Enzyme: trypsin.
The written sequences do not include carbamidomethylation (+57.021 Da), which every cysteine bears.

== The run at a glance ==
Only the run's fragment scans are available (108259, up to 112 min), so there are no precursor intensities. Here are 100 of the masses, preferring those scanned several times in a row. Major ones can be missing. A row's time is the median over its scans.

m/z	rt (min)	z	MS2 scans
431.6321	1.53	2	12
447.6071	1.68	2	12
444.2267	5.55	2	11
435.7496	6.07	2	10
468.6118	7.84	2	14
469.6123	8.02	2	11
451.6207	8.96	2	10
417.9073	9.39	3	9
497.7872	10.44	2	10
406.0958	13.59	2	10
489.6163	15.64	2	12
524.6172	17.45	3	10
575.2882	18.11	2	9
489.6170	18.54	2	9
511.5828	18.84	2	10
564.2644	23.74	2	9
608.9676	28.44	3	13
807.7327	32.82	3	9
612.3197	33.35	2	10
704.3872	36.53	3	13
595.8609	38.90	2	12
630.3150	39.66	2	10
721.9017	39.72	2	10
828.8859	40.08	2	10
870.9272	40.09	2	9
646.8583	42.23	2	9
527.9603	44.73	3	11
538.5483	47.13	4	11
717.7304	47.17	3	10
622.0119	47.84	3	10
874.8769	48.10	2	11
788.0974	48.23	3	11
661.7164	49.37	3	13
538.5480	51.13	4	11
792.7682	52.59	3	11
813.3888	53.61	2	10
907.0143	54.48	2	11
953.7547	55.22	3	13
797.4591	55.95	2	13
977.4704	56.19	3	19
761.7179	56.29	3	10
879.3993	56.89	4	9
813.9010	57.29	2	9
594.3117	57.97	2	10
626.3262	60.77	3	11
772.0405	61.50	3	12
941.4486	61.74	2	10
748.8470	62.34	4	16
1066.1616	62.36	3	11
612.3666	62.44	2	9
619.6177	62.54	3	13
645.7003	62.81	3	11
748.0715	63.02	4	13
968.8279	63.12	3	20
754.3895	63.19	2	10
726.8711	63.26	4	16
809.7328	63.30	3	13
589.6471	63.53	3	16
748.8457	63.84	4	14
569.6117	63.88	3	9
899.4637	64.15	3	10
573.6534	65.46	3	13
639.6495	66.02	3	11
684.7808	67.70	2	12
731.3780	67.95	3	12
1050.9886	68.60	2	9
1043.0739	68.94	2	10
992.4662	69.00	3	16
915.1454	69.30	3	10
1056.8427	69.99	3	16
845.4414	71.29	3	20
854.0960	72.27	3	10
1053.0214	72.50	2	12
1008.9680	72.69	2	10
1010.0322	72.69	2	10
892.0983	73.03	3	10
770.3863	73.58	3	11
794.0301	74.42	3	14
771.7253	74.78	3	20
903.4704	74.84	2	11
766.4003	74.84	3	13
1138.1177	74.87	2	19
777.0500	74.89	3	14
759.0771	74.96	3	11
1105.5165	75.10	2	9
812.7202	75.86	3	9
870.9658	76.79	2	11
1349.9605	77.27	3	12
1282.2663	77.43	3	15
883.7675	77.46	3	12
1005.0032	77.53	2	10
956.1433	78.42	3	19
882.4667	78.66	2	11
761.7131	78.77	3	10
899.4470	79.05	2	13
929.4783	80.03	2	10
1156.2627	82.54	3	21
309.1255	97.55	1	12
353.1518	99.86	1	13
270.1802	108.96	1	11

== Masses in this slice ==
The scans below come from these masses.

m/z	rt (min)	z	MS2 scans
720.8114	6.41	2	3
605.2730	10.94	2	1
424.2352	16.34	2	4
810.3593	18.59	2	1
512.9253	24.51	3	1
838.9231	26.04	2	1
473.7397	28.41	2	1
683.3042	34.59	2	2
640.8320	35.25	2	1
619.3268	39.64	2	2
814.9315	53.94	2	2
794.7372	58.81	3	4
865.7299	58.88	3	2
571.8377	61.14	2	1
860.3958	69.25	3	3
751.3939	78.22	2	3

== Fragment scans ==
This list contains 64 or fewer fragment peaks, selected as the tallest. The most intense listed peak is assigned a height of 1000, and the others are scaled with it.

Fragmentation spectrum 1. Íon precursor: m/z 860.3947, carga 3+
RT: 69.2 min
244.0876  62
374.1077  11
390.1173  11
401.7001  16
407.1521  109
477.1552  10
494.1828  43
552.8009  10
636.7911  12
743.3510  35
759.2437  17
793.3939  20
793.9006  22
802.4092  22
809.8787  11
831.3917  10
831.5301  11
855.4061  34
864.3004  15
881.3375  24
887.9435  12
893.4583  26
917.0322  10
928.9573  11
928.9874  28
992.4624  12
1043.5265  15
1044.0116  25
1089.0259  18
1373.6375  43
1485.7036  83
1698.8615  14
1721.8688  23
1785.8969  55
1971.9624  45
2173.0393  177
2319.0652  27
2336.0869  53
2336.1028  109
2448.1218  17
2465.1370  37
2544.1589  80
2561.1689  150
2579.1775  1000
Peptide candidates:
- NEYSNDASLVLTDAVHVGDTMEAK (prob. 0.90)
Labelled peaks:
244.0876  62 [none]
374.1077  11 [none]
390.1173  11 [none]
401.7001  16 [none]
407.1521  109 [b3+]
477.1552  10 [b4-NH3+]
494.1828  43 [b4+]
552.8009  10 [none]
636.7911  12 [y12++]
743.3510  35 [none]
759.2437  17 [none]
793.3939  20 [y15++]
793.9006  22 [y15++ 13C]
802.4092  22 [none]
809.8787  11 [none]
831.3917  10 [none]
831.5301  11 [none]
855.4061  34 [none]
864.3004  15 [b8-NH3+]
881.3375  24 [b8+]
887.9435  12 [none]
893.4583  26 [y17++]
917.0322  10 [none]
928.9573  11 [none]
928.9874  28 [y18++]
992.4624  12 [b19-NH3++]
1043.5265  15 [y20++]
1044.0116  25 [none]
1089.0259  18 [none]
1373.6375  43 [y13+]
1485.7036  83 [none]
1698.8615  14 [y16+]
1721.8688  23 [none]
1785.8969  55 [y17+]
1971.9624  45 [y19+]
2173.0393  177 [y21+]
2319.0652  27 [y22-NH3+]
2336.0869  53 [none]
2336.1028  109 [y22+]
2448.1218  17 [y23-NH3+]
2465.1370  37 [y23+]
2544.1589  80 [none]
2561.1689  150 [none]
2579.1775  1000 [prec+]

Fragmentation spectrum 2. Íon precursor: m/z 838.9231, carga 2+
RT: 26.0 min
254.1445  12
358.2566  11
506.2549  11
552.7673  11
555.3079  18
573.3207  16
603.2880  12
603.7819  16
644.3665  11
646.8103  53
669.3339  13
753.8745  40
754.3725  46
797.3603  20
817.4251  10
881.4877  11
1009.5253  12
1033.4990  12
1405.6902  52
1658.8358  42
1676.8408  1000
Peptide candidates:
- GITISTAHVEYQTEK (prob. 0.99)
Labelled peaks:
254.1445  12 [none]
358.2566  11 [none]
506.2549  11 [none]
552.7673  11 [y9++]
555.3079  18 [b6-H2O+]
573.3207  16 [b6+]
603.2880  12 [y10++]
603.7819  16 [none]
644.3665  11 [b7+]
646.8103  53 [y11++]
669.3339  13 [none]
753.8745  40 [y13++]
754.3725  46 [y13++ 13C]
797.3603  20 [y6+]
817.4251  10 [none]
881.4877  11 [none]
1009.5253  12 [b10+]
1033.4990  12 [y8+]
1405.6902  52 [y12+]
1658.8358  42 [none]
1676.8408  1000 [prec+]

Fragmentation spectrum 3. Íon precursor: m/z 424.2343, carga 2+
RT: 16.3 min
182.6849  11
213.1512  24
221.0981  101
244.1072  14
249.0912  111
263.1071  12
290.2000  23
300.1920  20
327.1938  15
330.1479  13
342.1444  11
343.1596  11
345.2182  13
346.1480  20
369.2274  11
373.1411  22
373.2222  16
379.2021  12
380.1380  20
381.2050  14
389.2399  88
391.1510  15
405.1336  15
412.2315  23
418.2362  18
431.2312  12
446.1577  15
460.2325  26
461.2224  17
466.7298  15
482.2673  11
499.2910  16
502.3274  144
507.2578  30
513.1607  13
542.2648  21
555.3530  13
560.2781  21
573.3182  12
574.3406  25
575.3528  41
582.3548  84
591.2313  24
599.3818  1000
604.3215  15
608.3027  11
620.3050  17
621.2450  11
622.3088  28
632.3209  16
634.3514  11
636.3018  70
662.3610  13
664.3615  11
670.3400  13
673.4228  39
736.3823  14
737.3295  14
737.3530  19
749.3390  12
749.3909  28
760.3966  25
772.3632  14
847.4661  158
Peptide candidates: none found

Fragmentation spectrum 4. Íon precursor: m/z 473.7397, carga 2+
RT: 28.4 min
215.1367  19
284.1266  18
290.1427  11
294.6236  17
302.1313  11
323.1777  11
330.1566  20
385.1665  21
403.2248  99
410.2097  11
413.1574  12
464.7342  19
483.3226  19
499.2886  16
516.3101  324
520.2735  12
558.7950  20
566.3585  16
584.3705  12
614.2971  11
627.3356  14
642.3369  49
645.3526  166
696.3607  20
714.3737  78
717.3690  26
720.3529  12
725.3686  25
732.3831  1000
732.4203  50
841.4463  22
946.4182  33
Peptide candidates:
- DVSEIIDR (prob. 0.95)
Labelled peaks:
215.1367  19 [none]
284.1266  18 [none]
290.1427  11 [y2+]
294.6236  17 [none]
302.1313  11 [b3+]
323.1777  11 [y5++]
330.1566  20 [none]
385.1665  21 [none]
403.2248  99 [y3+]
410.2097  11 [none]
413.1574  12 [b4-H2O+]
464.7342  19 [prec-H2O++]
483.3226  19 [none]
499.2886  16 [y4-NH3+]
516.3101  324 [y4+]
520.2735  12 [none]
558.7950  20 [none]
566.3585  16 [none]
584.3705  12 [none]
614.2971  11 [none]
627.3356  14 [y5-H2O+]
642.3369  49 [none]
645.3526  166 [y5+]
696.3607  20 [none]
714.3737  78 [y6-H2O+]
717.3690  26 [none]
720.3529  12 [none]
725.3686  25 [none]
732.3831  1000 [y6+]
732.4203  50 [none]
841.4463  22 [none]
946.4182  33 [none]

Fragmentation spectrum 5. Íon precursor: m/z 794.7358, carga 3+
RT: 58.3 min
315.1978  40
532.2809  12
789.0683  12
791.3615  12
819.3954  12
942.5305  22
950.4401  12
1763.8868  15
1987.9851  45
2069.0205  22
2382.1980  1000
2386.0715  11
Peptide candidates:
- [-17.0265]-QVAIHSAEMVDYLNNTGKIPAK (prob. 0.90)
Labelled peaks:
315.1978  40 [y3+]
532.2809  12 [b5+]
789.0683  12 [prec-NH3+++]
791.3615  12 [none]
819.3954  12 [b8+]
942.5305  22 [y9+]
950.4401  12 [b9+]
1763.8868  15 [y16+]
1987.9851  45 [y18+]
2069.0205  22 [none]
2382.1980  1000 [prec+]
2386.0715  11 [none]

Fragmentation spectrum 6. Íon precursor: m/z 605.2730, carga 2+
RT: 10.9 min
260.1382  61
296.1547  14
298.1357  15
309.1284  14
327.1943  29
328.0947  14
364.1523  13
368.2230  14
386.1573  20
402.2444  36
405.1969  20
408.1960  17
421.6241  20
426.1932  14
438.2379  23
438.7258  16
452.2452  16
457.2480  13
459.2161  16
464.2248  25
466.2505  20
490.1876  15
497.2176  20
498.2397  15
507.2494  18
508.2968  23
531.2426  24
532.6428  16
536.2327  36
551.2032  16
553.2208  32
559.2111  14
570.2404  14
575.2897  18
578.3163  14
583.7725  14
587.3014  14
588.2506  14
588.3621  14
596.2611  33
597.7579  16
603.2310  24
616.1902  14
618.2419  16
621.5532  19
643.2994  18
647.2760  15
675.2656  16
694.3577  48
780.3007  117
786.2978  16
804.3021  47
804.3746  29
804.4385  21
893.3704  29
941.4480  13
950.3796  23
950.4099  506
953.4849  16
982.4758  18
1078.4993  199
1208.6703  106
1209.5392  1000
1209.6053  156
Peptide candidates:
- MKGIDEMEEK (prob. 0.98)
Labelled peaks:
260.1382  61 [b2+]
296.1547  14 [none]
298.1357  15 [none]
309.1284  14 [none]
327.1943  29 [none]
328.0947  14 [none]
364.1523  13 [none]
368.2230  14 [none]
386.1573  20 [none]
402.2444  36 [none]
405.1969  20 [y3+]
408.1960  17 [none]
421.6241  20 [none]
426.1932  14 [none]
438.2379  23 [none]
438.7258  16 [none]
452.2452  16 [none]
457.2480  13 [none]
459.2161  16 [none]
464.2248  25 [none]
466.2505  20 [none]
490.1876  15 [none]
497.2176  20 [none]
498.2397  15 [none]
507.2494  18 [none]
508.2968  23 [none]
531.2426  24 [y9-NH3++]
532.6428  16 [none]
536.2327  36 [y4+]
551.2032  16 [none]
553.2208  32 [none]
559.2111  14 [none]
570.2404  14 [none]
575.2897  18 [none]
578.3163  14 [none]
583.7725  14 [none]
587.3014  14 [none]
588.2506  14 [none]
588.3621  14 [none]
596.2611  33 [prec-H2O++]
597.7579  16 [none]
603.2310  24 [none]
616.1902  14 [none]
618.2419  16 [none]
621.5532  19 [none]
643.2994  18 [none]
647.2760  15 [y5-H2O+]
675.2656  16 [none]
694.3577  48 [none]
780.3007  117 [y6+]
786.2978  16 [none]
804.3021  47 [none]
804.3746  29 [none]
804.4385  21 [none]
893.3704  29 [y7+]
941.4480  13 [none]
950.3796  23 [none]
950.4099  506 [y8+]
953.4849  16 [none]
982.4758  18 [none]
1078.4993  199 [y9+]
1208.6703  106 [none]
1209.5392  1000 [prec+]
1209.6053  156 [none]

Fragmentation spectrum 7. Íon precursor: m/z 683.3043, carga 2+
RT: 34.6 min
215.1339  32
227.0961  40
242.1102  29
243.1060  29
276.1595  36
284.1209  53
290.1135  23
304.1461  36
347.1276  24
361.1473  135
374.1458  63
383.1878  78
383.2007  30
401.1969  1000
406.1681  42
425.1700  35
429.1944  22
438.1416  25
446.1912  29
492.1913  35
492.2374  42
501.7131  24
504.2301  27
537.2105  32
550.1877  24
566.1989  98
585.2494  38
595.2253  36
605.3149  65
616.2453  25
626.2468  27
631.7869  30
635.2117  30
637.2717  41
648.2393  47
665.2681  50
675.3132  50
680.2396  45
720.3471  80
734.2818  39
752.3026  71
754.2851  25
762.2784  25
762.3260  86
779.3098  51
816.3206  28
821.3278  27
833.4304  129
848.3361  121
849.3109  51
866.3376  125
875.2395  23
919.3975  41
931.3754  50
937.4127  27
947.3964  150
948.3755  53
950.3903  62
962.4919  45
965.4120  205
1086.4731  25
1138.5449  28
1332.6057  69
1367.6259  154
Peptide candidates:
- VNCYGANSVPEGV (prob. 0.99)
Labelled peaks:
215.1339  32 [none]
227.0961  40 [none]
242.1102  29 [none]
243.1060  29 [int. GAN]
276.1595  36 [none]
284.1209  53 [int. PEG]
290.1135  23 [none]
304.1461  36 [y3+]
347.1276  24 [none]
361.1473  135 [none]
374.1458  63 [b3+]
383.1878  78 [y4-H2O+]
383.2007  30 [none]
401.1969  1000 [y4+]
406.1681  42 [int. YGAN]
425.1700  35 [none]
429.1944  22 [none]
438.1416  25 [int. NCY]
446.1912  29 [none]
492.1913  35 [none]
492.2374  42 [none]
501.7131  24 [none]
504.2301  27 [none]
537.2105  32 [b4+]
550.1877  24 [none]
566.1989  98 [none]
585.2494  38 [none]
595.2253  36 [none]
605.3149  65 [none]
616.2453  25 [none]
626.2468  27 [none]
631.7869  30 [none]
635.2117  30 [none]
637.2717  41 [a6+]
648.2393  47 [b6-NH3+]
665.2681  50 [b6+]
675.3132  50 [none]
680.2396  45 [none]
720.3471  80 [none]
734.2818  39 [none]
752.3026  71 [none]
754.2851  25 [none]
762.2784  25 [b7-NH3+]
762.3260  86 [none]
779.3098  51 [b7+]
816.3206  28 [none]
821.3278  27 [none]
833.4304  129 [none]
848.3361  121 [b8-H2O+]
849.3109  51 [b8-NH3+]
866.3376  125 [b8+]
875.2395  23 [none]
919.3975  41 [none]
931.3754  50 [none]
937.4127  27 [a9+]
947.3964  150 [b9-H2O+]
948.3755  53 [b9-NH3+]
950.3903  62 [none]
962.4919  45 [none]
965.4120  205 [b9+]
1086.4731  25 [none]
1138.5449  28 [none]
1332.6057  69 [none]
1367.6259  154 [none]

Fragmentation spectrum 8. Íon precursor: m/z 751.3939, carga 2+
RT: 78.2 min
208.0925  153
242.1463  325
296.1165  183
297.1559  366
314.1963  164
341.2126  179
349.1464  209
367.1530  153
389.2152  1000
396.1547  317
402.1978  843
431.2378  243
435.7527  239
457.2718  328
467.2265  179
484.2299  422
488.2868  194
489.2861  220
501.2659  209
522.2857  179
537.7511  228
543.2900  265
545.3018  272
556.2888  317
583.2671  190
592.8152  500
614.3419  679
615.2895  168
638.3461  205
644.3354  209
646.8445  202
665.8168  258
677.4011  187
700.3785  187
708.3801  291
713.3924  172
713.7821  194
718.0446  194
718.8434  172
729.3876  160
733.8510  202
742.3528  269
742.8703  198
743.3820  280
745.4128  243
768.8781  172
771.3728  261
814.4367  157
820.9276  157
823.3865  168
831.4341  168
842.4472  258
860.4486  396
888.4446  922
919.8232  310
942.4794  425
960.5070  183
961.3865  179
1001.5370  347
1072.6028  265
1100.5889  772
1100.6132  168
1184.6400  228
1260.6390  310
Peptide candidates:
- LQFVGDDLLVTNPA (prob. 0.99)
Labelled peaks:
208.0925  153 [none]
242.1463  325 [b2+]
296.1165  183 [none]
297.1559  366 [none]
314.1963  164 [none]
341.2126  179 [none]
349.1464  209 [none]
367.1530  153 [none]
389.2152  1000 [b3+]
396.1547  317 [none]
402.1978  843 [y4+]
431.2378  243 [none]
435.7527  239 [none]
457.2718  328 [none]
467.2265  179 [none]
484.2299  422 [y5-NH3+]
488.2868  194 [b4+]
489.2861  220 [none]
501.2659  209 [y5+]
522.2857  179 [none]
537.7511  228 [none]
543.2900  265 [none]
545.3018  272 [b5+]
556.2888  317 [none]
583.2671  190 [none]
592.8152  500 [none]
614.3419  679 [y6+]
615.2895  168 [none]
638.3461  205 [none]
644.3354  209 [none]
646.8445  202 [none]
665.8168  258 [none]
677.4011  187 [none]
700.3785  187 [none]
708.3801  291 [none]
713.3924  172 [none]
713.7821  194 [none]
718.0446  194 [none]
718.8434  172 [none]
729.3876  160 [none]
733.8510  202 [none]
742.3528  269 [none]
742.8703  198 [prec-NH3++]
743.3820  280 [none]
745.4128  243 [none]
768.8781  172 [none]
771.3728  261 [none]
814.4367  157 [none]
820.9276  157 [none]
823.3865  168 [none]
831.4341  168 [none]
842.4472  258 [y8+]
860.4486  396 [a8+]
888.4446  922 [b8+]
919.8232  310 [none]
942.4794  425 [none]
960.5070  183 [none]
961.3865  179 [none]
1001.5370  347 [b9+]
1072.6028  265 [a10+]
1100.5889  772 [b10+]
1100.6132  168 [none]
1184.6400  228 [b11-NH3+]
1260.6390  310 [y12+]

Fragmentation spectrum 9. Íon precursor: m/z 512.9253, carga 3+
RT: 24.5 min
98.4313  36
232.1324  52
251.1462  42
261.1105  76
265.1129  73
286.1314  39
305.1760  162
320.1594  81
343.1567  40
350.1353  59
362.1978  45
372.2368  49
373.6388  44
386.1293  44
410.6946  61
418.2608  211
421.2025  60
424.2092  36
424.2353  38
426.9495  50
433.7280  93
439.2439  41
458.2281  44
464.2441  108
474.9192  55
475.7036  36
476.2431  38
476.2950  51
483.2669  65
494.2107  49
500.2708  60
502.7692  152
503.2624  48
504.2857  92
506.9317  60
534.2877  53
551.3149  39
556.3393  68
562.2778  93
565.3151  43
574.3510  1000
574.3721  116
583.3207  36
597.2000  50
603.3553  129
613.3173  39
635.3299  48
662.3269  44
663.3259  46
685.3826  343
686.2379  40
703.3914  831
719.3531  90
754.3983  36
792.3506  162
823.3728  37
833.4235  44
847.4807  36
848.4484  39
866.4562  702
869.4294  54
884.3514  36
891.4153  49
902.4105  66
Peptide candidates: unknown

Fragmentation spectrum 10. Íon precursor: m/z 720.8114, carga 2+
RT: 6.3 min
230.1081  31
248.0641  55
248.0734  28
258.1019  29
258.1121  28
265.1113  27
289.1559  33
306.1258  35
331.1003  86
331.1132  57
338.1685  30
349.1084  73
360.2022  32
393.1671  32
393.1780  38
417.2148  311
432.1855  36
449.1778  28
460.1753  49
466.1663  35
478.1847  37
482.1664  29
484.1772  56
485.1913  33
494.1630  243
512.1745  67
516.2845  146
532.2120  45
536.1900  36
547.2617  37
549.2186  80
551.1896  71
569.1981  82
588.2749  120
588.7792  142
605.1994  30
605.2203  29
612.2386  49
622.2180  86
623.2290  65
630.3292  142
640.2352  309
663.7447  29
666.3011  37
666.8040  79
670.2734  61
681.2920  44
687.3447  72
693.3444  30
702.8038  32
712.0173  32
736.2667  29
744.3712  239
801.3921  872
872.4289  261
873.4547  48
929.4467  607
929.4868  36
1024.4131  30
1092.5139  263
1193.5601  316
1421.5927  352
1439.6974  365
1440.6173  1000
Peptide candidates:
- SCTYGAGGGNVGANR (prob. 0.99)
Labelled peaks:
230.1081  31 [none]
248.0641  55 [none]
248.0734  28 [b2+]
258.1019  29 [none]
258.1121  28 [none]
265.1113  27 [none]
289.1559  33 [y2+]
306.1258  35 [none]
331.1003  86 [b3-H2O+]
331.1132  57 [none]
338.1685  30 [none]
349.1084  73 [none]
360.2022  32 [y3+]
393.1671  32 [none]
393.1780  38 [int. TYGA]
417.2148  311 [y4+]
432.1855  36 [none]
449.1778  28 [none]
460.1753  49 [none]
466.1663  35 [none]
478.1847  37 [none]
482.1664  29 [int. CTYG]
484.1772  56 [none]
485.1913  33 [none]
494.1630  243 [b4-H2O+]
512.1745  67 [b4+]
516.2845  146 [y5+]
532.2120  45 [none]
536.1900  36 [none]
547.2617  37 [none]
549.2186  80 [none]
551.1896  71 [b5-H2O+]
569.1981  82 [b5+]
588.2749  120 [y13-H2O++]
588.7792  142 [y13-NH3++]
605.1994  30 [none]
605.2203  29 [none]
612.2386  49 [a6+]
622.2180  86 [b6-H2O+]
623.2290  65 [none]
630.3292  142 [y6+]
640.2352  309 [b6+]
663.7447  29 [none]
666.3011  37 [none]
666.8040  79 [none]
670.2734  61 [none]
681.2920  44 [none]
687.3447  72 [y7+]
693.3444  30 [none]
702.8038  32 [none]
712.0173  32 [none]
736.2667  29 [b8-H2O+]
744.3712  239 [y8+]
801.3921  872 [y9+]
872.4289  261 [y10+]
873.4547  48 [none]
929.4467  607 [y11+]
929.4868  36 [none]
1024.4131  30 [b11+]
1092.5139  263 [y12+]
1193.5601  316 [y13+]
1421.5927  352 [none]
1439.6974  365 [none]
1440.6173  1000 [prec+]

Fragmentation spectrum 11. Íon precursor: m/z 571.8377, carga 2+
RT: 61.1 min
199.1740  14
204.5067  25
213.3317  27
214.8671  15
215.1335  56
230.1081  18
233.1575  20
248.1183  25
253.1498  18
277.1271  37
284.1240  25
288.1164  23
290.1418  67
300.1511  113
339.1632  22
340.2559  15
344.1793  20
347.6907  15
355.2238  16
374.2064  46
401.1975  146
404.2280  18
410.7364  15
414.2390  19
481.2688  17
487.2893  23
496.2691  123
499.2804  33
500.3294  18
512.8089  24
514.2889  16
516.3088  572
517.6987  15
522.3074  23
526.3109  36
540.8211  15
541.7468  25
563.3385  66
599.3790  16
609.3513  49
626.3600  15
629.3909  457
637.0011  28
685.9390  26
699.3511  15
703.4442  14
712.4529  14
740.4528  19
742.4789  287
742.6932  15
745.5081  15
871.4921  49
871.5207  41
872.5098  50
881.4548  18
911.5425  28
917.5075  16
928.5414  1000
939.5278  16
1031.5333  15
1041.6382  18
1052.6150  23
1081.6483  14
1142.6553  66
Peptide candidates:
- TLGELILIDR (prob. 0.99)
Labelled peaks:
199.1740  14 [none]
204.5067  25 [none]
213.3317  27 [none]
214.8671  15 [none]
215.1335  56 [none]
230.1081  18 [none]
233.1575  20 [none]
248.1183  25 [none]
253.1498  18 [none]
277.1271  37 [none]
284.1240  25 [none]
288.1164  23 [none]
290.1418  67 [y2+]
300.1511  113 [none]
339.1632  22 [none]
340.2559  15 [int. LIL]
344.1793  20 [none]
347.6907  15 [none]
355.2238  16 [none]
374.2064  46 [none]
401.1975  146 [b4+]
404.2280  18 [none]
410.7364  15 [none]
414.2390  19 [none]
481.2688  17 [none]
487.2893  23 [none]
496.2691  123 [b5-H2O+]
499.2804  33 [y4-NH3+]
500.3294  18 [none]
512.8089  24 [y9-NH3++]
514.2889  16 [b5+]
516.3088  572 [y4+]
517.6987  15 [none]
522.3074  23 [none]
526.3109  36 [none]
540.8211  15 [none]
541.7468  25 [none]
563.3385  66 [prec-NH3++]
599.3790  16 [none]
609.3513  49 [b6-H2O+]
626.3600  15 [none]
629.3909  457 [y5+]
637.0011  28 [none]
685.9390  26 [none]
699.3511  15 [none]
703.4442  14 [none]
712.4529  14 [a7+]
740.4528  19 [b7+]
742.4789  287 [y6+]
742.6932  15 [none]
745.5081  15 [none]
871.4921  49 [none]
871.5207  41 [y7+]
872.5098  50 [none]
881.4548  18 [none]
911.5425  28 [none]
917.5075  16 [none]
928.5414  1000 [y8+]
939.5278  16 [none]
1031.5333  15 [none]
1041.6382  18 [y9+]
1052.6150  23 [none]
1081.6483  14 [none]
1142.6553  66 [none]

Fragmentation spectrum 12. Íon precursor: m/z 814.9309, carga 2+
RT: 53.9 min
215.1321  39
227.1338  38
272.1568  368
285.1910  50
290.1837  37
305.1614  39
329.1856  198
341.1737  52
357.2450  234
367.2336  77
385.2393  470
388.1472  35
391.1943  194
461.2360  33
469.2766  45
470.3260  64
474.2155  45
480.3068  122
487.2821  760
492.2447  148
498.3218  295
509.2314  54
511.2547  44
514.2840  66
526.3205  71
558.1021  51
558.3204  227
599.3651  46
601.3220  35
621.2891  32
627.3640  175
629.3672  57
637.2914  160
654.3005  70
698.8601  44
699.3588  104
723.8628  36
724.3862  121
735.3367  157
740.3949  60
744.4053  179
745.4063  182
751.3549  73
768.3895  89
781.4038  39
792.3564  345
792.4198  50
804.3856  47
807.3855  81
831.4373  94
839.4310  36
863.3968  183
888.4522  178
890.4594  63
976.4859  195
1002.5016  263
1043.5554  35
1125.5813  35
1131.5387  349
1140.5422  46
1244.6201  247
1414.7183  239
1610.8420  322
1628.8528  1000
Peptide candidates:
- TIGLIENGSWAPTAAK (prob. 0.99)
Labelled peaks:
215.1321  39 [none]
227.1338  38 [none]
272.1568  368 [b3+]
285.1910  50 [none]
290.1837  37 [none]
305.1614  39 [none]
329.1856  198 [none]
341.1737  52 [none]
357.2450  234 [a4+]
367.2336  77 [b4-H2O+]
385.2393  470 [b4+]
388.1472  35 [none]
391.1943  194 [none]
461.2360  33 [none]
469.2766  45 [y5-H2O+]
470.3260  64 [none]
474.2155  45 [none]
480.3068  122 [b5-H2O+]
487.2821  760 [y5+]
492.2447  148 [none]
498.3218  295 [b5+]
509.2314  54 [none]
511.2547  44 [none]
514.2840  66 [none]
526.3205  71 [none]
558.1021  51 [none]
558.3204  227 [y6+]
599.3651  46 [none]
601.3220  35 [none]
621.2891  32 [none]
627.3640  175 [b6+]
629.3672  57 [none]
637.2914  160 [none]
654.3005  70 [none]
698.8601  44 [y14-H2O++]
699.3588  104 [y14-NH3++]
723.8628  36 [none]
724.3862  121 [b7-NH3+]
735.3367  157 [none]
740.3949  60 [none]
744.4053  179 [y7+]
745.4063  182 [none]
751.3549  73 [none]
768.3895  89 [none]
781.4038  39 [b8-NH3+]
792.3564  345 [none]
792.4198  50 [none]
804.3856  47 [none]
807.3855  81 [none]
831.4373  94 [y8+]
839.4310  36 [none]
863.3968  183 [none]
888.4522  178 [y9+]
890.4594  63 [none]
976.4859  195 [none]
1002.5016  263 [y10+]
1043.5554  35 [none]
1125.5813  35 [none]
1131.5387  349 [y11+]
1140.5422  46 [none]
1244.6201  247 [y12+]
1414.7183  239 [y14+]
1610.8420  322 [none]
1628.8528  1000 [prec+]

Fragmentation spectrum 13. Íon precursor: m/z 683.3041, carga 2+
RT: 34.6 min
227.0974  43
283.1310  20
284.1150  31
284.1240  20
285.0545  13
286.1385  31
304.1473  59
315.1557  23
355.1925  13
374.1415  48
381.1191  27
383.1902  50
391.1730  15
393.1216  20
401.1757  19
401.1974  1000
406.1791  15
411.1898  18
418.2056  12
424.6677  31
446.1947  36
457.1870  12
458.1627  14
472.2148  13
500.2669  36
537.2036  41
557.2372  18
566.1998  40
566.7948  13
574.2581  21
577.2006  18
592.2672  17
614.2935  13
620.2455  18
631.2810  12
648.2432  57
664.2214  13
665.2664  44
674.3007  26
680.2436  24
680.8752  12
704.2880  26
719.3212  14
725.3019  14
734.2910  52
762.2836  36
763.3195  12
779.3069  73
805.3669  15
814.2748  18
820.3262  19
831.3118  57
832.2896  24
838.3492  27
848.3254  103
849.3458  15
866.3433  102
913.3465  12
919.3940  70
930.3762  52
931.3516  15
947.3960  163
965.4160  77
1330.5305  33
The same precursor as scan 7 and at about the same time. The peaks in common include scan 7's b3+, b4+, b6+, b7+, b8+, b9+, y3+ and y4+.
Peptide candidates:
- VNCYGANSVPEGV (prob. 0.99)
Labelled peaks:
227.0974  43 [none]
283.1310  20 [none]
284.1150  31 [none]
284.1240  20 [int. PEG]
285.0545  13 [none]
286.1385  31 [y3-H2O+]
304.1473  59 [y3+]
315.1557  23 [none]
355.1925  13 [none]
374.1415  48 [b3+]
381.1191  27 [int. CYG]
383.1902  50 [y4-H2O+]
391.1730  15 [none]
393.1216  20 [none]
401.1757  19 [none]
401.1974  1000 [y4+]
406.1791  15 [none]
411.1898  18 [none]
418.2056  12 [none]
424.6677  31 [none]
446.1947  36 [none]
457.1870  12 [none]
458.1627  14 [none]
472.2148  13 [none]
500.2669  36 [y5+]
537.2036  41 [b4+]
557.2372  18 [none]
566.1998  40 [none]
566.7948  13 [none]
574.2581  21 [none]
577.2006  18 [b5-NH3+]
592.2672  17 [none]
614.2935  13 [none]
620.2455  18 [none]
631.2810  12 [none]
648.2432  57 [b6-NH3+]
664.2214  13 [none]
665.2664  44 [b6+]
674.3007  26 [prec-H2O++]
680.2436  24 [none]
680.8752  12 [none]
704.2880  26 [none]
719.3212  14 [none]
725.3019  14 [none]
734.2910  52 [none]
762.2836  36 [b7-NH3+]
763.3195  12 [none]
779.3069  73 [b7+]
805.3669  15 [none]
814.2748  18 [none]
820.3262  19 [none]
831.3118  57 [none]
832.2896  24 [none]
838.3492  27 [a8+]
848.3254  103 [b8-H2O+]
849.3458  15 [none]
866.3433  102 [b8+]
913.3465  12 [none]
919.3940  70 [none]
930.3762  52 [none]
931.3516  15 [none]
947.3960  163 [b9-H2O+]
965.4160  77 [b9+]
1330.5305  33 [none]

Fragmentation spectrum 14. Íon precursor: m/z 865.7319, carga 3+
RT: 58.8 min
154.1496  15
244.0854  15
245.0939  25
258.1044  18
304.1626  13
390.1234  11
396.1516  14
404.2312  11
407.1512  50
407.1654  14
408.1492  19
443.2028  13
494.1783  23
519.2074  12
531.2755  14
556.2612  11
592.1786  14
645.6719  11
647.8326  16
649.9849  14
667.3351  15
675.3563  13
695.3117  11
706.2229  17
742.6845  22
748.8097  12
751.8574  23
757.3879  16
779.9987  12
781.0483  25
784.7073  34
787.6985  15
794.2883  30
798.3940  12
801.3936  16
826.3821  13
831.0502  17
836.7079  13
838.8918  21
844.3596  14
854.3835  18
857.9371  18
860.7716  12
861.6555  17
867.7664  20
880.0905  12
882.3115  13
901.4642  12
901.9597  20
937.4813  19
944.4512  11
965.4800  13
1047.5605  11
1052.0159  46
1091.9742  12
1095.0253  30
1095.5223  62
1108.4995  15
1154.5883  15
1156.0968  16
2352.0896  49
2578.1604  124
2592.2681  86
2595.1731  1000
Relative to scan 1, the neutral mass is about 16.01 Da heavier. Recurring here: scan 1's b3+ and b4+. Moved by the same mass, divided by the ion's charge: that scan's y15++ to 801.39, y17++ to 901.46, y22+ to 2352.09.
Peptide candidates:
- NEYSNDASLVLTDAVHVGDTM[+15.9949]EAK (prob. 0.90)
Labelled peaks:
154.1496  15 [none]
244.0854  15 [none]
245.0939  25 [none]
258.1044  18 [none]
304.1626  13 [none]
390.1234  11 [b3-NH3+]
396.1516  14 [none]
404.2312  11 [none]
407.1512  50 [b3+]
407.1654  14 [none]
408.1492  19 [none]
443.2028  13 [none]
494.1783  23 [b4+]
519.2074  12 [none]
531.2755  14 [y5-CH4SO+]
556.2612  11 [none]
592.1786  14 [none]
645.6719  11 [none]
647.8326  16 [none]
649.9849  14 [none]
667.3351  15 [none]
675.3563  13 [none]
695.3117  11 [y13++]
706.2229  17 [b6-NH3+]
742.6845  22 [none]
748.8097  12 [none]
751.8574  23 [y14++]
757.3879  16 [none]
779.9987  12 [none]
781.0483  25 [none]
784.7073  34 [none]
787.6985  15 [none]
794.2883  30 [b7+]
798.3940  12 [none]
801.3936  16 [y15++]
826.3821  13 [none]
831.0502  17 [none]
836.7079  13 [none]
838.8918  21 [none]
844.3596  14 [none]
854.3835  18 [none]
857.9371  18 [y16++]
860.7716  12 [none]
861.6555  17 [none]
867.7664  20 [none]
880.0905  12 [none]
882.3115  13 [none]
901.4642  12 [y17++]
901.9597  20 [y17++ 13C]
937.4813  19 [none]
944.4512  11 [none]
965.4800  13 [none]
1047.5605  11 [none]
1052.0159  46 [none]
1091.9742  12 [none]
1095.0253  30 [y21++]
1095.5223  62 [y21++ 13C]
1108.4995  15 [none]
1154.5883  15 [none]
1156.0968  16 [none]
2352.0896  49 [y22+]
2578.1604  124 [none]
2592.2681  86 [none]
2595.1731  1000 [prec+]

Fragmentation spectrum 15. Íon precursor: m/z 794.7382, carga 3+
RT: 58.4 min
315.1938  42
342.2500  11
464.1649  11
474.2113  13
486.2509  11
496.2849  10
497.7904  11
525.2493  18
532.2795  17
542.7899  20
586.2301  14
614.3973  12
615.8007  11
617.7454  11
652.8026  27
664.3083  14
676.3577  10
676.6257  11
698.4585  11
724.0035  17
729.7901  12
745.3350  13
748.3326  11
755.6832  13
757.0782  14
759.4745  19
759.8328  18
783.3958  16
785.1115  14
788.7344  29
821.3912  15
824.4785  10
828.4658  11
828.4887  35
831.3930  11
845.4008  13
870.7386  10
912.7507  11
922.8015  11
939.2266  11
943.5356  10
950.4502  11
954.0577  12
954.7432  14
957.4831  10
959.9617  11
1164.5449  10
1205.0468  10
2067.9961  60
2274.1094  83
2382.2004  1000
Peptide candidates:
- [-17.0265]-QVAIHSAEMVDYLNNTGKIPAK (prob. 0.90)
Labelled peaks:
315.1938  42 [none]
342.2500  11 [none]
464.1649  11 [none]
474.2113  13 [none]
486.2509  11 [none]
496.2849  10 [none]
497.7904  11 [none]
525.2493  18 [b10++]
532.2795  17 [b5+]
542.7899  20 [none]
586.2301  14 [none]
614.3973  12 [none]
615.8007  11 [none]
617.7454  11 [none]
652.8026  27 [none]
664.3083  14 [b12++]
676.3577  10 [none]
676.6257  11 [none]
698.4585  11 [none]
724.0035  17 [none]
729.7901  12 [none]
745.3350  13 [none]
748.3326  11 [none]
755.6832  13 [none]
757.0782  14 [none]
759.4745  19 [none]
759.8328  18 [none]
783.3958  16 [none]
785.1115  14 [none]
788.7344  29 [prec-H2O+++]
821.3912  15 [none]
824.4785  10 [none]
828.4658  11 [none]
828.4887  35 [y8+]
831.3930  11 [none]
845.4008  13 [none]
870.7386  10 [none]
912.7507  11 [none]
922.8015  11 [none]
939.2266  11 [none]
943.5356  10 [none]
950.4502  11 [b9+]
954.0577  12 [none]
954.7432  14 [none]
957.4831  10 [none]
959.9617  11 [none]
1164.5449  10 [b11+]
1205.0468  10 [none]
2067.9961  60 [b19+]
2274.1094  83 [none]
2382.2004  1000 [prec+]

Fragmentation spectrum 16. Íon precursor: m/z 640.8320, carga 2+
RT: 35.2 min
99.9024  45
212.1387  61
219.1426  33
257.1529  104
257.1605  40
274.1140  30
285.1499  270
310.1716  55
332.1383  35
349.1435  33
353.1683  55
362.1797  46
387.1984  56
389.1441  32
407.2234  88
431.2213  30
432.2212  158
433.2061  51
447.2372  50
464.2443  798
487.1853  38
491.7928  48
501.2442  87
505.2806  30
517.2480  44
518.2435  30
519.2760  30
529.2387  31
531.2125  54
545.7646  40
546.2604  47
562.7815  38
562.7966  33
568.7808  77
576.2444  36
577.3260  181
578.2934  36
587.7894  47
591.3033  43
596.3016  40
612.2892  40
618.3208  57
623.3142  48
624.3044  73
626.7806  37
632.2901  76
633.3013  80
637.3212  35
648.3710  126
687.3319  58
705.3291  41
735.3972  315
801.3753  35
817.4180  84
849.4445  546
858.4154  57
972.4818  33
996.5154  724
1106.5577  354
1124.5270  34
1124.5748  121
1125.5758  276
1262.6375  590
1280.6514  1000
Peptide candidates:
- [+43.0058]-IQFNSAIGPYK (prob. 0.90)
Labelled peaks:
99.9024  45 [none]
212.1387  61 [none]
219.1426  33 [none]
257.1529  104 [none]
257.1605  40 [a2+]
274.1140  30 [none]
285.1499  270 [none]
310.1716  55 [y2+]
332.1383  35 [none]
349.1435  33 [none]
353.1683  55 [none]
362.1797  46 [none]
387.1984  56 [none]
389.1441  32 [none]
407.2234  88 [y3+]
431.2213  30 [none]
432.2212  158 [b3+]
433.2061  51 [none]
447.2372  50 [none]
464.2443  798 [y4+]
487.1853  38 [none]
491.7928  48 [none]
501.2442  87 [none]
505.2806  30 [none]
517.2480  44 [none]
518.2435  30 [none]
519.2760  30 [none]
529.2387  31 [b4-NH3+]
531.2125  54 [none]
545.7646  40 [none]
546.2604  47 [b4+]
562.7815  38 [none]
562.7966  33 [y10++]
568.7808  77 [none]
576.2444  36 [none]
577.3260  181 [y5+]
578.2934  36 [none]
587.7894  47 [none]
591.3033  43 [none]
596.3016  40 [none]
612.2892  40 [none]
618.3208  57 [none]
623.3142  48 [none]
624.3044  73 [none]
626.7806  37 [none]
632.2901  76 [none]
633.3013  80 [b5+]
637.3212  35 [none]
648.3710  126 [y6+]
687.3319  58 [none]
705.3291  41 [none]
735.3972  315 [y7+]
801.3753  35 [none]
817.4180  84 [b7+]
849.4445  546 [y8+]
858.4154  57 [none]
972.4818  33 [none]
996.5154  724 [y9+]
1106.5577  354 [y10-H2O+]
1124.5270  34 [none]
1124.5748  121 [y10+]
1125.5758  276 [none]
1262.6375  590 [none]
1280.6514  1000 [prec+]

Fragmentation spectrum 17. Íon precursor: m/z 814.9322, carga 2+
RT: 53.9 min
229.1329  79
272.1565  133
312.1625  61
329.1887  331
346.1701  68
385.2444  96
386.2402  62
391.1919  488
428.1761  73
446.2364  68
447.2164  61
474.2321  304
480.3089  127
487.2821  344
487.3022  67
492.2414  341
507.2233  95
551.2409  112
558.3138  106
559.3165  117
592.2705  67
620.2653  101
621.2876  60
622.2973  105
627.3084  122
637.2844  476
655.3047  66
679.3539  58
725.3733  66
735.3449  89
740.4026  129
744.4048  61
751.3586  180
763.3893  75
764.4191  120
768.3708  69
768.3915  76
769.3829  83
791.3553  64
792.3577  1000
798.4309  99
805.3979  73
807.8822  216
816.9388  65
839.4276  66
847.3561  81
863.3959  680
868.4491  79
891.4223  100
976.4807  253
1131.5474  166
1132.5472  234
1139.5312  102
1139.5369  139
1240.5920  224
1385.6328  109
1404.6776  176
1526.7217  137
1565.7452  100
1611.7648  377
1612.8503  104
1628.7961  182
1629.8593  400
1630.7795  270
Same precursor as scan 12 and at about the same time. The peaks in common include scan 12's b3+, b4+, y5+, y6+, y7+ and y11+.
Peptide candidates:
- TIGLIENGSWAPTAAK (prob. 0.90)
Labelled peaks:
229.1329  79 [none]
272.1565  133 [b3+]
312.1625  61 [none]
329.1887  331 [none]
346.1701  68 [none]
385.2444  96 [b4+]
386.2402  62 [none]
391.1919  488 [none]
428.1761  73 [none]
446.2364  68 [none]
447.2164  61 [none]
474.2321  304 [none]
480.3089  127 [b5-H2O+]
487.2821  344 [y5+]
487.3022  67 [none]
492.2414  341 [none]
507.2233  95 [none]
551.2409  112 [none]
558.3138  106 [y6+]
559.3165  117 [none]
592.2705  67 [none]
620.2653  101 [none]
621.2876  60 [none]
622.2973  105 [none]
627.3084  122 [none]
637.2844  476 [none]
655.3047  66 [none]
679.3539  58 [y13++]
725.3733  66 [none]
735.3449  89 [none]
740.4026  129 [none]
744.4048  61 [y7+]
751.3586  180 [none]
763.3893  75 [none]
764.4191  120 [y15++]
768.3708  69 [none]
768.3915  76 [none]
769.3829  83 [none]
791.3553  64 [none]
792.3577  1000 [none]
798.4309  99 [b8+]
805.3979  73 [none]
807.8822  216 [none]
816.9388  65 [none]
839.4276  66 [none]
847.3561  81 [none]
863.3959  680 [none]
868.4491  79 [b9-NH3+]
891.4223  100 [none]
976.4807  253 [none]
1131.5474  166 [y11+]
1132.5472  234 [y11+ 13C]
1139.5312  102 [none]
1139.5369  139 [none]
1240.5920  224 [none]
1385.6328  109 [none]
1404.6776  176 [none]
1526.7217  137 [none]
1565.7452  100 [none]
1611.7648  377 [none]
1612.8503  104 [none]
1628.7961  182 [none]
1629.8593  400 [none]
1630.7795  270 [none]

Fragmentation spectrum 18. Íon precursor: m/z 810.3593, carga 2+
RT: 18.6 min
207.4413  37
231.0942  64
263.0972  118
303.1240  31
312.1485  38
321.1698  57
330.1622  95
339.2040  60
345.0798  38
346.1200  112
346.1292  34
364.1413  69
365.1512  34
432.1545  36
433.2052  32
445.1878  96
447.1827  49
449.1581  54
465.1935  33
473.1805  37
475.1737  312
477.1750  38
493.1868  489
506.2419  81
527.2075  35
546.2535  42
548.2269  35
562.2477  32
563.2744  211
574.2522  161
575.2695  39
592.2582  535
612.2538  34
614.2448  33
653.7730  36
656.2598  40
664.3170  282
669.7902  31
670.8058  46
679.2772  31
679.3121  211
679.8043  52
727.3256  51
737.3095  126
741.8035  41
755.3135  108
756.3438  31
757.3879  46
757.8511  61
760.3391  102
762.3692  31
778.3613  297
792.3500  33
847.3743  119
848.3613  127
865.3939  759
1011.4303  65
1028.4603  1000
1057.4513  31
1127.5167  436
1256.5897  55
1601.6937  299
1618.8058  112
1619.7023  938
Peptide candidates:
- FDTEVYSNTGGQSSK (prob. 0.99)
Labelled peaks:
207.4413  37 [none]
231.0942  64 [int. TE]
263.0972  118 [b2+]
303.1240  31 [none]
312.1485  38 [none]
321.1698  57 [y3+]
330.1622  95 [int. TEV]
339.2040  60 [none]
345.0798  38 [none]
346.1200  112 [int. DTE]
346.1292  34 [none]
364.1413  69 [b3+]
365.1512  34 [none]
432.1545  36 [none]
433.2052  32 [y9++]
445.1878  96 [int. DTEV]
447.1827  49 [none]
449.1581  54 [none]
465.1935  33 [a4+]
473.1805  37 [none]
475.1737  312 [b4-H2O+]
477.1750  38 [none]
493.1868  489 [b4+]
506.2419  81 [none]
527.2075  35 [none]
546.2535  42 [y6-NH3+]
548.2269  35 [none]
562.2477  32 [none]
563.2744  211 [y6+]
574.2522  161 [b5-H2O+]
575.2695  39 [none]
592.2582  535 [b5+]
612.2538  34 [none]
614.2448  33 [none]
653.7730  36 [none]
656.2598  40 [none]
664.3170  282 [y7+]
669.7902  31 [none]
670.8058  46 [y13-NH3++]
679.2772  31 [none]
679.3121  211 [y13++]
679.8043  52 [none]
727.3256  51 [a6+]
737.3095  126 [b6-H2O+]
741.8035  41 [none]
755.3135  108 [b6+]
756.3438  31 [none]
757.3879  46 [none]
757.8511  61 [none]
760.3391  102 [y8-H2O+]
762.3692  31 [none]
778.3613  297 [y8+]
792.3500  33 [none]
847.3743  119 [y9-H2O+]
848.3613  127 [y9-NH3+]
865.3939  759 [y9+]
1011.4303  65 [y10-NH3+]
1028.4603  1000 [y10+]
1057.4513  31 [b9+]
1127.5167  436 [y11+]
1256.5897  55 [y12+]
1601.6937  299 [none]
1618.8058  112 [none]
1619.7023  938 [prec+]

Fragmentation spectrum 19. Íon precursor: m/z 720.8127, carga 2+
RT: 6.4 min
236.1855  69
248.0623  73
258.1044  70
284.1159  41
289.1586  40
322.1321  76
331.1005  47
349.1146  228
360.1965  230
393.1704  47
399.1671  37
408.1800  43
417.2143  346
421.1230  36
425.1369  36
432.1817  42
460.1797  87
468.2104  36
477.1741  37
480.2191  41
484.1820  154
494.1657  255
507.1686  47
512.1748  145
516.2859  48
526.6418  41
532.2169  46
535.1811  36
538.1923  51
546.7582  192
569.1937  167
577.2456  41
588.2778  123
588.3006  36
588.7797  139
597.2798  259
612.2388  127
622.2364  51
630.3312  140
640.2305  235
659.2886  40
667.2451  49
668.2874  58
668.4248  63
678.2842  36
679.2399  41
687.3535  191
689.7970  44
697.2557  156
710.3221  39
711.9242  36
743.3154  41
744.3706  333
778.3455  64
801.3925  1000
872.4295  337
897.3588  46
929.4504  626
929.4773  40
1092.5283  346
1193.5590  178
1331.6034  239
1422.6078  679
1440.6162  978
Same precursor as scan 10 and at about the same time. Recurring here: scan 10's y6+, y7+, y8+, y9+, y10+, y11+, y12+ and y13+.
Peptide candidates:
- SCTYGAGGGNVGANR (prob. 0.99)
Labelled peaks:
236.1855  69 [none]
248.0623  73 [none]
258.1044  70 [none]
284.1159  41 [none]
289.1586  40 [y2+]
322.1321  76 [none]
331.1005  47 [b3-H2O+]
349.1146  228 [b3+]
360.1965  230 [y3+]
393.1704  47 [none]
399.1671  37 [none]
408.1800  43 [none]
417.2143  346 [y4+]
421.1230  36 [none]
425.1369  36 [none]
432.1817  42 [none]
460.1797  87 [none]
468.2104  36 [none]
477.1741  37 [none]
480.2191  41 [none]
484.1820  154 [a4+]
494.1657  255 [b4-H2O+]
507.1686  47 [none]
512.1748  145 [b4+]
516.2859  48 [y5+]
526.6418  41 [none]
532.2169  46 [none]
535.1811  36 [none]
538.1923  51 [none]
546.7582  192 [y12++]
569.1937  167 [b5+]
577.2456  41 [none]
588.2778  123 [y13-H2O++]
588.3006  36 [none]
588.7797  139 [y13-NH3++]
597.2798  259 [y13++]
612.2388  127 [a6+]
622.2364  51 [none]
630.3312  140 [y6+]
640.2305  235 [b6+]
659.2886  40 [none]
667.2451  49 [none]
668.2874  58 [y14-H2O++]
668.4248  63 [none]
678.2842  36 [none]
679.2399  41 [b7-H2O+]
687.3535  191 [y7+]
689.7970  44 [none]
697.2557  156 [b7+]
710.3221  39 [none]
711.9242  36 [none]
743.3154  41 [none]
744.3706  333 [y8+]
778.3455  64 [none]
801.3925  1000 [y9+]
872.4295  337 [y10+]
897.3588  46 [none]
929.4504  626 [y11+]
929.4773  40 [none]
1092.5283  346 [y12+]
1193.5590  178 [y13+]
1331.6034  239 [none]
1422.6078  679 [none]
1440.6162  978 [prec+]

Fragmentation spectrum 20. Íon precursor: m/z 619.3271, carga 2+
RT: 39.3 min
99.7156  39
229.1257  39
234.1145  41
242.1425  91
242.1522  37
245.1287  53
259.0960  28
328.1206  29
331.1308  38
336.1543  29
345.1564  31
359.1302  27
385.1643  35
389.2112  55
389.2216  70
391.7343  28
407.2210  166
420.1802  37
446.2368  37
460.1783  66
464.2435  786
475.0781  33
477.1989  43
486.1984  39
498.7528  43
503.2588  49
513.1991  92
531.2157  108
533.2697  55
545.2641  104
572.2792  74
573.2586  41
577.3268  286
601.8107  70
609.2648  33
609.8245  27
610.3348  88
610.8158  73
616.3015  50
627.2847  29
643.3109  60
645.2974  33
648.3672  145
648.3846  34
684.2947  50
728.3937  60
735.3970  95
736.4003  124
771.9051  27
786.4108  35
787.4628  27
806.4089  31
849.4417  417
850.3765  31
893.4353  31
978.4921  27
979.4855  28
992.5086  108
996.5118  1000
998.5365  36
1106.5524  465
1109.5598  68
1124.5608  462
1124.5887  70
Against scan 16, this peptide measures about 43.01 Da lighter. Recurring here: scan 16's y3+, y4+, y5+, y6+, y7+, y8+, y9+ and y10+. Shifted by that mass: that scan's b3+ to 389.22, b4+ to 503.26.
Peptide candidates:
- IQFNSAIGPYK (prob. 0.99)
Labelled peaks:
99.7156  39 [none]
229.1257  39 [none]
234.1145  41 [none]
242.1425  91 [none]
242.1522  37 [b2+]
245.1287  53 [none]
259.0960  28 [none]
328.1206  29 [none]
331.1308  38 [none]
336.1543  29 [none]
345.1564  31 [none]
359.1302  27 [none]
385.1643  35 [none]
389.2112  55 [none]
389.2216  70 [b3+]
391.7343  28 [none]
407.2210  166 [y3+]
420.1802  37 [none]
446.2368  37 [y4-H2O+]
460.1783  66 [none]
464.2435  786 [y4+]
475.0781  33 [none]
477.1989  43 [none]
486.1984  39 [none]
498.7528  43 [y9++]
503.2588  49 [b4+]
513.1991  92 [none]
531.2157  108 [none]
533.2697  55 [none]
545.2641  104 [none]
572.2792  74 [b5-H2O+]
573.2586  41 [b5-NH3+]
577.3268  286 [y5+]
601.8107  70 [none]
609.2648  33 [none]
609.8245  27 [none]
610.3348  88 [prec-H2O++]
610.8158  73 [prec-NH3++]
616.3015  50 [none]
627.2847  29 [none]
643.3109  60 [b6-H2O+]
645.2974  33 [none]
648.3672  145 [y6+]
648.3846  34 [none]
684.2947  50 [none]
728.3937  60 [none]
735.3970  95 [y7+]
736.4003  124 [none]
771.9051  27 [none]
786.4108  35 [none]
787.4628  27 [none]
806.4089  31 [none]
849.4417  417 [y8+]
850.3765  31 [none]
893.4353  31 [none]
978.4921  27 [y9-H2O+]
979.4855  28 [y9-NH3+]
992.5086  108 [none]
996.5118  1000 [y9+]
998.5365  36 [none]
1106.5524  465 [y10-H2O+]
1109.5598  68 [none]
1124.5608  462 [y10+]
1124.5887  70 [none]

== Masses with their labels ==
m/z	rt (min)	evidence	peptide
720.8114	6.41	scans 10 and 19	SCTYGAGGGNVGANR
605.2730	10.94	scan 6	MKGIDEMEEK
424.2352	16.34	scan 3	unknown
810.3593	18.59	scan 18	FDTEVYSNTGGQSSK
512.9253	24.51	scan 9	unknown
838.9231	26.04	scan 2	GITISTAHVEYQTEK
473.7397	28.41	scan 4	DVSEIIDR
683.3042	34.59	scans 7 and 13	VNCYGANSVPEGV
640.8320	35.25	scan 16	[+43.0058]-IQFNSAIGPYK
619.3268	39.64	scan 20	IQFNSAIGPYK
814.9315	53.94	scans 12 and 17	TIGLIENGSWAPTAAK
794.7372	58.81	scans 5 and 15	[-17.0265]-QVAIHSAEMVDYLNNTGKIPAK
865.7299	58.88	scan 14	NEYSNDASLVLTDAVHVGDTM[+15.9949]EAK
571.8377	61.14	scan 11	TLGELILIDR
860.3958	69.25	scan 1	NEYSNDASLVLTDAVHVGDTMEAK
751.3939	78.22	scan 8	LQFVGDDLLVTNPA